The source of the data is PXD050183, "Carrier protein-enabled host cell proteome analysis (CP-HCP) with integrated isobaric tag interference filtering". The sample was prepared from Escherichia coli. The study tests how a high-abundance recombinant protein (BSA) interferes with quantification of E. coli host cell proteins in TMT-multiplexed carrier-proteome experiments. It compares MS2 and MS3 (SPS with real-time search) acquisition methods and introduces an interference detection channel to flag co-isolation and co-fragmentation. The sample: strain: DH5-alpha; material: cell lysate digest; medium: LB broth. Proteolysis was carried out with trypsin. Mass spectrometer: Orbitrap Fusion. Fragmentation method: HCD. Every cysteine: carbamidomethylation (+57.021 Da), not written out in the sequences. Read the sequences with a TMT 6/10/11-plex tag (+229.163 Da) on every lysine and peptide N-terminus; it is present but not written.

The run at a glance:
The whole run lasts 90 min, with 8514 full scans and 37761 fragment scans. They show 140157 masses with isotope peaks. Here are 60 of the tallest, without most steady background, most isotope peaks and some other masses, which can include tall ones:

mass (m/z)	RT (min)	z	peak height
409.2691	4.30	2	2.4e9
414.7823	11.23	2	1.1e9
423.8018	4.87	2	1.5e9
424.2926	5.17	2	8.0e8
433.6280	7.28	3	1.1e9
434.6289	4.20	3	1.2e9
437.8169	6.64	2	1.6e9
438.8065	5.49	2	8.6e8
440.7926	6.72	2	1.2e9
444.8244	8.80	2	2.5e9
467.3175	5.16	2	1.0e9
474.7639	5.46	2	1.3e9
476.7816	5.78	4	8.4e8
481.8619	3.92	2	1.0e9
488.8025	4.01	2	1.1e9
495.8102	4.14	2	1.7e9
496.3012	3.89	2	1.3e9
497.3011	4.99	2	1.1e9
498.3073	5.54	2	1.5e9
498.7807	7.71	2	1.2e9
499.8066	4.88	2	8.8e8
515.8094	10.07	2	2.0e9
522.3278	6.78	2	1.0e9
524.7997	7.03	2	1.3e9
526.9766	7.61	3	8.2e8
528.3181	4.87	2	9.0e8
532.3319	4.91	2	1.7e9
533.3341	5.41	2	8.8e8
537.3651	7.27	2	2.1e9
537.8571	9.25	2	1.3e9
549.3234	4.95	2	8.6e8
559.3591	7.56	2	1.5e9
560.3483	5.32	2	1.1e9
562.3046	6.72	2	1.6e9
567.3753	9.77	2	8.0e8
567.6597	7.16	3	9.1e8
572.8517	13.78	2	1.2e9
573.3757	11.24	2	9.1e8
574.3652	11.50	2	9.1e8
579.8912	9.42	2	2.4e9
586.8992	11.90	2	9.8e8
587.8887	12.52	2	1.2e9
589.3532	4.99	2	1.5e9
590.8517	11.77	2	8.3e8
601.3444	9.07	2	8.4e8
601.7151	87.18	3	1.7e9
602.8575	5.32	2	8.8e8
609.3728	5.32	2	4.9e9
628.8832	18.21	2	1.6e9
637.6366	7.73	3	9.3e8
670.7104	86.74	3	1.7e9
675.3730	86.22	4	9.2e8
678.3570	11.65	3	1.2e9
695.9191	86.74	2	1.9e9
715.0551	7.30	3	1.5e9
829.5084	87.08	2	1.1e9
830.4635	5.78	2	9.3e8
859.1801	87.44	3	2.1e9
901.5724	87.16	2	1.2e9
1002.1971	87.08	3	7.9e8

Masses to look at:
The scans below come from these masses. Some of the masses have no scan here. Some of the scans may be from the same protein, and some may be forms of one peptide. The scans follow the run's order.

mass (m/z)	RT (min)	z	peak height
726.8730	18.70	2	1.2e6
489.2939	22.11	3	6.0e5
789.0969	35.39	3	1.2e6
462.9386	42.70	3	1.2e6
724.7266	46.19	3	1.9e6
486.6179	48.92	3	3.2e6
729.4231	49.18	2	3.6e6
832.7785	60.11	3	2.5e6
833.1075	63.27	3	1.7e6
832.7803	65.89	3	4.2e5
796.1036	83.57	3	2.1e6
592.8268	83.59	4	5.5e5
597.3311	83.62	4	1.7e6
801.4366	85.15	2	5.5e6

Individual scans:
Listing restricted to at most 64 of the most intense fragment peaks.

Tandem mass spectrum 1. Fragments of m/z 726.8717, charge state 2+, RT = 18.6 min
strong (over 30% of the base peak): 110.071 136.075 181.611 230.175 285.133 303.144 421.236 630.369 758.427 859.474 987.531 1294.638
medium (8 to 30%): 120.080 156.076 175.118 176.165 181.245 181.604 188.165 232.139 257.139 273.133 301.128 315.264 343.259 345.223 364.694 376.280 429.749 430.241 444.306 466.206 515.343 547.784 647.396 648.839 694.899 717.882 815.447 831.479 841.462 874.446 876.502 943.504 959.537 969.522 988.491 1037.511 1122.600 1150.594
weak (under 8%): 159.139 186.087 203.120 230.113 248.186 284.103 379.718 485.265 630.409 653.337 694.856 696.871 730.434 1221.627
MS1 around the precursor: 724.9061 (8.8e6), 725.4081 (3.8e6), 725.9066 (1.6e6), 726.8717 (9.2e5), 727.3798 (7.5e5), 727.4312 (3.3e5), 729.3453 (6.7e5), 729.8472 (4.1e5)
Top candidate: LTADQTQYHF - firm
What each peak is: H immonium 110.071, F immonium 120.080, Y immonium 136.075, internal QT 230.113, internal YH-28 273.133, y2-18 285.133, internal YH 301.128, y2 303.144, a1 315.264, b1 343.259, b2 444.306, y3 466.206, b3 515.343, b4 630.369, a5 730.434, b5 758.427, a6 831.479, b6-18 841.462, b6 859.474, a7 959.537, b7-18 969.522, b7 987.531, a8 1122.600, b8 1150.594

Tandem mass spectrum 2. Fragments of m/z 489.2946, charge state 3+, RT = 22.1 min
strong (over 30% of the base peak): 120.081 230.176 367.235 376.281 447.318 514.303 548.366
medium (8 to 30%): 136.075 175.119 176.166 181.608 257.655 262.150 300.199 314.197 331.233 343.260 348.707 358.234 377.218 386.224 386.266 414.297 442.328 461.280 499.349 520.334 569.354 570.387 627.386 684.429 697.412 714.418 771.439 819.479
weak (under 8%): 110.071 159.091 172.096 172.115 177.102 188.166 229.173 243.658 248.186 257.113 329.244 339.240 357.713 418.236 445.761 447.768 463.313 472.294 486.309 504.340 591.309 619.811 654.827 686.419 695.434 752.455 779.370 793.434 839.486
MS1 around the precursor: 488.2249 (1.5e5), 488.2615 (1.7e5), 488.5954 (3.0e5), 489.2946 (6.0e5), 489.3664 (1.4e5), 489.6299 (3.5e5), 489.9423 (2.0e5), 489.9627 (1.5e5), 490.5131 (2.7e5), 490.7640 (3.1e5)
Top candidate: HFLSGFTAK - firm
What each peak is: H immonium 110.071, F immonium 120.081, b2^2+ 257.655, b3^2+ 314.197, a1 339.240, b4-18^2+ 348.707, b4^2+ 357.713, b1 367.235, y1 376.281, b5-18^2+ 377.218, b5^2+ 386.224, y2 447.318, a2 486.309, b2 514.303, y3 548.366, b3 627.386, a4 686.419, y4 695.434, b4 714.418, y5 752.455, b5 771.439, y6 839.486

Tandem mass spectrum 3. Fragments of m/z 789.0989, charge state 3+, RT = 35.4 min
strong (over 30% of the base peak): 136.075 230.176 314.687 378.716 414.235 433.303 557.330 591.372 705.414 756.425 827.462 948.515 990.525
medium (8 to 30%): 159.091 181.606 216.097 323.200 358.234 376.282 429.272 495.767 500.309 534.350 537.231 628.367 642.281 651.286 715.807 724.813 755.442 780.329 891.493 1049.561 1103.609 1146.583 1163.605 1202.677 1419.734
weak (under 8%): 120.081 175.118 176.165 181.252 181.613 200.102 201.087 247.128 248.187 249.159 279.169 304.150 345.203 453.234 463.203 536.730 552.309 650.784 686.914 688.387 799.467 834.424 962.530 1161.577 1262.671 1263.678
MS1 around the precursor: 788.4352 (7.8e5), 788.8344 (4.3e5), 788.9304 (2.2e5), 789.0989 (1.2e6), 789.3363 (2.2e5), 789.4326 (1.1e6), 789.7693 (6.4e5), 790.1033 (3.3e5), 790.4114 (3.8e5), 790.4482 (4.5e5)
Top candidate: QAAGAQAYLVNTGWNGTGK - firm
What each peak is: Y immonium 136.075, W immonium 159.091, internal AQ 200.102, internal NT 216.097, b1 358.234, y1 376.282, b2 429.272, y2 433.303, b3 500.309, y3 534.350, b4 557.330, y4 591.372, b5 628.367, y11^2+ 688.387, y5 705.414, b6 756.425, a7 799.467, b7 827.462, y6 891.493, y7 948.515, a8 962.530, b8 990.525, y8 1049.561, b9 1103.609, y9-17 1146.583, y9 1163.605, b10 1202.677, y10 1262.671, y10 iso1 1263.678

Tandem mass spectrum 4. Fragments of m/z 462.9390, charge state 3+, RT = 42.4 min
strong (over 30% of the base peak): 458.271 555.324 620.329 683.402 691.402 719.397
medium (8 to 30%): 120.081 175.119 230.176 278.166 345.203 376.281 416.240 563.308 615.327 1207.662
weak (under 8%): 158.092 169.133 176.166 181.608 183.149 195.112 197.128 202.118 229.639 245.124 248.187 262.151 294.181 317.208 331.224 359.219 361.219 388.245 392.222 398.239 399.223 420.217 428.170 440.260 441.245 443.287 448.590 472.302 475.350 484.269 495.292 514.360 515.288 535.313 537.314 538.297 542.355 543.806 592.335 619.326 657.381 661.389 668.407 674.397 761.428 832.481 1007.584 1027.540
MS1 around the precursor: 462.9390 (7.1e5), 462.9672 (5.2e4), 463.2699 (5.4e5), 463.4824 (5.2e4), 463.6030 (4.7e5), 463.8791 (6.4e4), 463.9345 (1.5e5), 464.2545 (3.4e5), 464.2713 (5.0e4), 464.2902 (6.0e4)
Top candidate: DAFGVLPPVSR - firm
What each peak is: F immonium 120.081, y1-17 158.092, internal PV-28 169.133, y1 175.119, internal PP 195.112, internal PV 197.128, y4^2+ 229.639, y2-17 245.124, y2 262.151, y5^2+ 278.166, internal PPV 294.181, y3 361.219, y4-18 440.260, y4-17 441.245, y4 458.271, y5-18 537.314, y5-17 538.297, y5 555.324, b4 620.329, y6 668.407, b5 719.397, b6 832.481

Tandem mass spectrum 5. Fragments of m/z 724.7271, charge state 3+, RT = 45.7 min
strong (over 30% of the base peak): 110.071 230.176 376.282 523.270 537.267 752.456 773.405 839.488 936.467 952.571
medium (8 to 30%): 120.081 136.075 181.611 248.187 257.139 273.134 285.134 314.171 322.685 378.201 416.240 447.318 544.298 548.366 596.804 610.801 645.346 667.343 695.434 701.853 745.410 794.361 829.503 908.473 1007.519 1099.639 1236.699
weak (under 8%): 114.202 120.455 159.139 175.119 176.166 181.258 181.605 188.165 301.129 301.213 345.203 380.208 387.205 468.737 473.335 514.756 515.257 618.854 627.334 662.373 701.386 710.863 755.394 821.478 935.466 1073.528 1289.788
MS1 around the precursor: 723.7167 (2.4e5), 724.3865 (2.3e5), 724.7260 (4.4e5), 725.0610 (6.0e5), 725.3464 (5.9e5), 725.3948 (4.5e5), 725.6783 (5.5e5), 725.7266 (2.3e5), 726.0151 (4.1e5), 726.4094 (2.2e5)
Relative to scan 2, the neutral mass is about 706.30 Da heavier. The peaks in common include that scan's y1, y2, y3, y4, y5 and y6. Shifted by that mass, divided by the ion's charge: scan 2's b1 to 1073.528 (b7 here), b2^2+ to 610.801 (b8^2+ here), b3^2+ to 667.343 (b9^2+ here), b4^2+ to 710.863 (b10^2+ here).
Top candidate: ADQTQYHFLSGFTAK - firm
What each peak is: H immonium 110.071, F immonium 120.081, Y immonium 136.075, internal HF-28 257.139, internal YH-28 273.134, internal HF 285.134, internal YH 301.129, b1 301.213, y1 376.282, b2 416.240, y2 447.318, b7^2+ 537.267, b3 544.298, y3 548.366, b8^2+ 610.801, y9^2+ 618.854, b4-18 627.334, b4 645.346, b9^2+ 667.343, y4 695.434, b10-18^2+ 701.853, b10^2+ 710.863, a5 745.410, y5 752.456, b5-18 755.394, b5 773.405, y6-18 821.478, y6 839.488, a6 908.473, b6 936.467, y7 952.571, b7 1073.528, y8 1099.639, y9 1236.699

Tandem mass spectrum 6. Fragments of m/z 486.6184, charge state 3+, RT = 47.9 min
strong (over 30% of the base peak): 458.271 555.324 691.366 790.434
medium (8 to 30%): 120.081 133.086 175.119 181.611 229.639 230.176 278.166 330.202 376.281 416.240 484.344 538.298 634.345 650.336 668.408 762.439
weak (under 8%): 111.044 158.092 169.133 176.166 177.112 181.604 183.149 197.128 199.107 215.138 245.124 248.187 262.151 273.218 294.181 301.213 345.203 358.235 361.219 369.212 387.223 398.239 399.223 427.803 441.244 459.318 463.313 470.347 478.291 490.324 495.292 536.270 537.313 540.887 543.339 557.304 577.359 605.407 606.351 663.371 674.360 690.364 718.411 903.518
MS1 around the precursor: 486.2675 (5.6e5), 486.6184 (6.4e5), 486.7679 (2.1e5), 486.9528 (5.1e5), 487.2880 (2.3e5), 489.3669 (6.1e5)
Relative to scan 4, the neutral mass is about 71.04 Da heavier. Shared peaks include scan 4's y1, y2, y3, y4, y4^2+, y5, y5^2+ and y6. Moved by the same mass: scan 4's b4 to 691.366 (b5 here), b5 to 790.434 (b6 here), b6 to 903.518 (b7 here).
Top candidate: ADAFGVLPPVSR - firm
What each peak is: F immonium 120.081, y1-17 158.092, internal PV-28 169.133, y1 175.119, internal PV 197.128, y4^2+ 229.639, y2-17 245.124, y2 262.151, y5^2+ 278.166, internal PPV 294.181, y3 361.219, y4-17 441.244, y4 458.271, y5-18 537.313, y5-17 538.298, y5 555.324, b4 634.345, y6 668.408, b5 691.366, b6 790.434, b7 903.518

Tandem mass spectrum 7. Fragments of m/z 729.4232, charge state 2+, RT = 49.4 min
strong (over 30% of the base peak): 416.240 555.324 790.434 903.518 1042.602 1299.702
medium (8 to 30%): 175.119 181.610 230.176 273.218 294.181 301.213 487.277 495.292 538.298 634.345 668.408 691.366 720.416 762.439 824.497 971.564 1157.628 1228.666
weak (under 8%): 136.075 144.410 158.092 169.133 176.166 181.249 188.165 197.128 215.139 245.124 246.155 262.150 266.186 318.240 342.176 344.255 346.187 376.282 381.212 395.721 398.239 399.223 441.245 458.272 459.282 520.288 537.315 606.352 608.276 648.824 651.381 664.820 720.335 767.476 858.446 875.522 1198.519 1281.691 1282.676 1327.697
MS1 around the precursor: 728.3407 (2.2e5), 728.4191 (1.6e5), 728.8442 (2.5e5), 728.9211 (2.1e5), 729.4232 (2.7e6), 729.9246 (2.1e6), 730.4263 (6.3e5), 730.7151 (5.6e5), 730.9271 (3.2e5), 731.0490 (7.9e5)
Same neutral mass as scan 6, in a different charge state, but 2 min later. Shared peaks include that scan's b5, b6, b7, y1, y2, y4, y5 and y6.
Top candidate: ADAFGVLPPVSR - firm
What each peak is: y1-17 158.092, internal PV-28 169.133, y1 175.119, internal PV 197.128, y2-17 245.124, y2 262.150, internal PPV 294.181, internal PPVS 381.212, y4-17 441.245, y4 458.272, y5-18 537.315, y5-17 538.298, y5 555.324, b4 634.345, y6-17 651.381, y6 668.408, b5 691.366, precursor-18^2+ 720.416, y7 767.476, b6 790.434, y8 824.497, a7 875.522, b7 903.518, y9 971.564, y10 1042.602, y11 1157.628

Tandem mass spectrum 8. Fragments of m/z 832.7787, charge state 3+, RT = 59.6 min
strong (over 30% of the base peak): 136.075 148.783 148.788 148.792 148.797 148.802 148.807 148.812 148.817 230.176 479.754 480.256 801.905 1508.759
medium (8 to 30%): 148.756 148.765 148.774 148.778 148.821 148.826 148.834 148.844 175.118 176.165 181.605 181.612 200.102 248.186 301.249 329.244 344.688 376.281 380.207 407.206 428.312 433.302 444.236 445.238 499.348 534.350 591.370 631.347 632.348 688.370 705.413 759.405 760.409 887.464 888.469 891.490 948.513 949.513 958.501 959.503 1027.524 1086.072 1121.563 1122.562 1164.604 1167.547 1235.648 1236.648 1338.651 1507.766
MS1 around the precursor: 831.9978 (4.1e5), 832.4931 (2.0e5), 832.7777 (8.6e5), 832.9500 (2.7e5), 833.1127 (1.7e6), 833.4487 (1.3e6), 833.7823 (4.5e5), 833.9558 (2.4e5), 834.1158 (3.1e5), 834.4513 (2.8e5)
Compared with scan 3, the neutral mass is about 131.04 Da heavier. The peaks in common include that scan's y1, y2, y3, y4, y5, y6 and y7. Moved by the same mass: that scan's b3 to 631.347 (b4 here), b4 to 688.370 (b5 here), b5 to 759.405 (b6 here), b6 to 887.464 (b7 here), b7 to 958.501 (b8 here).
Top candidate: MQAAGAQAYLVNTGWNGTGK - firm
What each peak is: Y immonium 136.075, y1 376.281, y2 433.302, y3 534.350, y4 591.370, b4 631.347, b5 688.370, y5 705.413, b6 759.405, b7 887.464, y6 891.490, y7 948.513, y7 iso1 949.513, b8 958.501, b8 iso1 959.503, b9 1121.563

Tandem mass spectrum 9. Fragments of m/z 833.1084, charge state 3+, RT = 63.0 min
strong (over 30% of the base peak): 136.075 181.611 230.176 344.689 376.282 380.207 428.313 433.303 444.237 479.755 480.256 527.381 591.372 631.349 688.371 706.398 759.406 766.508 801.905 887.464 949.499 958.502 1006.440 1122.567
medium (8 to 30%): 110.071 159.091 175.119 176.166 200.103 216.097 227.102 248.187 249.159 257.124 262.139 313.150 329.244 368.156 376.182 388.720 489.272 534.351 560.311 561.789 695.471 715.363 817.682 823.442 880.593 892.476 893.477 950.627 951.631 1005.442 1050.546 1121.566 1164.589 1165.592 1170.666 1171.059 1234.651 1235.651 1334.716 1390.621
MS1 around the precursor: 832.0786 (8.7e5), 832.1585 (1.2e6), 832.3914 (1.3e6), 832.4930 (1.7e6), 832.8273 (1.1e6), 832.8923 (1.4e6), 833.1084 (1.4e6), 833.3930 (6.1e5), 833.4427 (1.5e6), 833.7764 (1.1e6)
Relative to scan 8, this peptide measures about 0.99 Da heavier. Shared peaks include scan 8's b6, b7, b8, b9, y1, y2, y3 and y4. Shifted by that mass: that scan's y5 to 706.398, y6 to 892.476, y7 to 949.499.
Top candidate: MQAAGAQAYLVNTGWN(+0.98)GTGK - firm
What each peak is: Y immonium 136.075, W immonium 159.091, internal QA 200.103, internal NT 216.097, internal GAQ 257.124, y1 376.282, y2 433.303, b2 489.272, y3 534.351, b3 560.311, y4 591.372, b4 631.349, b5 688.371, y5 706.398, b6 759.406, b7 887.464, y6 892.476, y7 949.499, b8 958.502, y8 1050.546, b9 1121.566, y9 1164.589, b10 1234.651

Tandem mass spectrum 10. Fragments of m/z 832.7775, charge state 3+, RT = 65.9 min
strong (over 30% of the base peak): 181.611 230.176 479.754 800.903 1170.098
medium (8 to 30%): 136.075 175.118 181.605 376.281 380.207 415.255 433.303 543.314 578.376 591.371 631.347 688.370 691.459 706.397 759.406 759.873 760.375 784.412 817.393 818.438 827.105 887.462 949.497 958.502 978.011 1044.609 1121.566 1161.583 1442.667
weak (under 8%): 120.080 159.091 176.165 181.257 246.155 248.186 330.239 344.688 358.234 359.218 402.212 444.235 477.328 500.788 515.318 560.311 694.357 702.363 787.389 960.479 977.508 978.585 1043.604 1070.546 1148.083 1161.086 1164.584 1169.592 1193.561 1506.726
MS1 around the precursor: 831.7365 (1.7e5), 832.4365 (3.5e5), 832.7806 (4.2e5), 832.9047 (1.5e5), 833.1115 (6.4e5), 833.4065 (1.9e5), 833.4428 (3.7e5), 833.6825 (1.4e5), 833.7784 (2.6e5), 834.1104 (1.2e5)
The same precursor as scan 8, but 6 min later. Shared peaks include that scan's b5, b6, b7, b8, b9, y1, y2 and y4.
Top candidate: MQAAGAQAYLVNTGWNGTGK - firm
What each peak is: Y immonium 136.075, W immonium 159.091, y1 376.281, y2 433.303, b3 560.311, y4 591.371, b4 631.347, b5 688.370, b6 759.406, precursor-17^3+ 827.105, b7 887.462, b8 958.502, b9 1121.566

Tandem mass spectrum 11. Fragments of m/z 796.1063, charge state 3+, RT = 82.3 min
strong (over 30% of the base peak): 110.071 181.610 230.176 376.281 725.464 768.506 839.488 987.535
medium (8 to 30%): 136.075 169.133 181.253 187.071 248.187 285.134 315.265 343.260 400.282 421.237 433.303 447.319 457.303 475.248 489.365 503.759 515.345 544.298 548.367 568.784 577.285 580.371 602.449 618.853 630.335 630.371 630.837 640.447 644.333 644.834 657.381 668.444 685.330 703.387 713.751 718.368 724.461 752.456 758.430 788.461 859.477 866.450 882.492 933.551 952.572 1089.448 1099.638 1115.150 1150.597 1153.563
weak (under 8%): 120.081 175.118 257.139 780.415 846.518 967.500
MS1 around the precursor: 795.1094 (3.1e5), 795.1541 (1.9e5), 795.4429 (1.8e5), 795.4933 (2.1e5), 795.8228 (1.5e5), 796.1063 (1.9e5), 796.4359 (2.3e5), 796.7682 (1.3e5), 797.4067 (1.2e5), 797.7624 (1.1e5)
Against scan 5, this peptide measures about 214.14 Da heavier. The peaks in common include that scan's y1, y2, y3, y5, y6, y7, y8 and y9^2+. Shifted by that mass: scan 5's b1 to 515.345 (b3 here), b2 to 630.371 (b4 here), b3 to 758.430 (b5 here), b4 to 859.477 (b6 here), b5 to 987.535 (b7 here).
Top candidate: LTADQTQYHFLSGFTAK - firm
What each peak is: H immonium 110.071, F immonium 120.081, Y immonium 136.075, a1 315.265, b1 343.260, y1 376.281, y2 447.319, b3 515.345, y3 548.367, y9^2+ 618.853, b4 630.371, b9^2+ 644.333, b9^2+ iso1 644.834, y5 752.456, b5 758.430, y6 839.488, b6 859.477, y7 952.572, b7 987.535, y8 1099.638, b8 1150.597

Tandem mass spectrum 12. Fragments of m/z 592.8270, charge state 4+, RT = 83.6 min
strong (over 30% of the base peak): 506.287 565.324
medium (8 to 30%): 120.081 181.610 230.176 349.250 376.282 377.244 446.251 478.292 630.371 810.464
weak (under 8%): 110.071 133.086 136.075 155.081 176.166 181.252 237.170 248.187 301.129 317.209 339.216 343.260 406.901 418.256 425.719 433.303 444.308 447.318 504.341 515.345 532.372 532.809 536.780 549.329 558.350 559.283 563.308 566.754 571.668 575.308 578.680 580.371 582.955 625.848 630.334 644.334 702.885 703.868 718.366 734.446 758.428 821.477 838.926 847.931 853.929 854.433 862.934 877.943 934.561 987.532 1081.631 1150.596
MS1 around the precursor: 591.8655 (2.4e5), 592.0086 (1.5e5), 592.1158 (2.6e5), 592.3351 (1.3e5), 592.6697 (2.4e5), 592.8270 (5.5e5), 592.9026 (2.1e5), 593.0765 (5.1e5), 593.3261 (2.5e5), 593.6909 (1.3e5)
Against scan 11, the neutral mass is about 18.02 Da lighter. Shared peaks include scan 11's b3, b4, b5, b7, b8, b9^2+, y1 and y2. Moved by the same mass: scan 11's y5 to 734.446, y6 to 821.477, y7 to 934.561, y8 to 1081.631.
Top candidate: LTADQTQYHFLSGFT(-18.01)AK - good
What each peak is: H immonium 110.071, F immonium 120.081, Y immonium 136.075, y4^2+ 339.216, b1 343.260, y1 376.282, y9^3+ 406.901, b2 444.308, y2 447.318, b3 515.345, y8-17^2+ 532.809, b4 630.371, b9^2+ 644.334, y5 734.446, b5 758.428, y6 821.477, y7 934.561, b7 987.532, y8 1081.631, b8 1150.596

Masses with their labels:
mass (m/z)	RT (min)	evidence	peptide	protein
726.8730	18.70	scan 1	LTADQTQYHF	pckA
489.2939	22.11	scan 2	HFLSGFTAK	pckA
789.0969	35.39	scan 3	QAAGAQAYLVNTGWNGTGK	pckA
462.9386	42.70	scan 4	DAFGVLPPVSR	pckA
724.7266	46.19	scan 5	ADQTQYHFLSGFTAK	pckA
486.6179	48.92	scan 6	ADAFGVLPPVSR	pckA
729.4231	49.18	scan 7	ADAFGVLPPVSR	pckA
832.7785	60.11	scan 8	MQAAGAQAYLVNTGWNGTGK	pckA
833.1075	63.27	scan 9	MQAAGAQAYLVNTGWN(+0.98)GTGK	pckA
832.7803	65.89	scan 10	MQAAGAQAYLVNTGWNGTGK	pckA
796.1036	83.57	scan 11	LTADQTQYHFLSGFTAK	pckA
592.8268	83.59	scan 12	LTADQTQYHFLSGFT(-18.01)AK	pckA
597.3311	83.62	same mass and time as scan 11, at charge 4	LTADQTQYHFLSGFTAK	pckA
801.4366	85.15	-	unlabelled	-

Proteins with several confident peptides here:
- Scans 1, 2, 3, 4, 5, 6, 7, 8, 9, 10, 11 and 12: 8 peptides of Phosphoenolpyruvate carboxykinase (ATP) (pckA, Q8X733). These scans cover residues 362-390 and 429-448 of its 540 residues.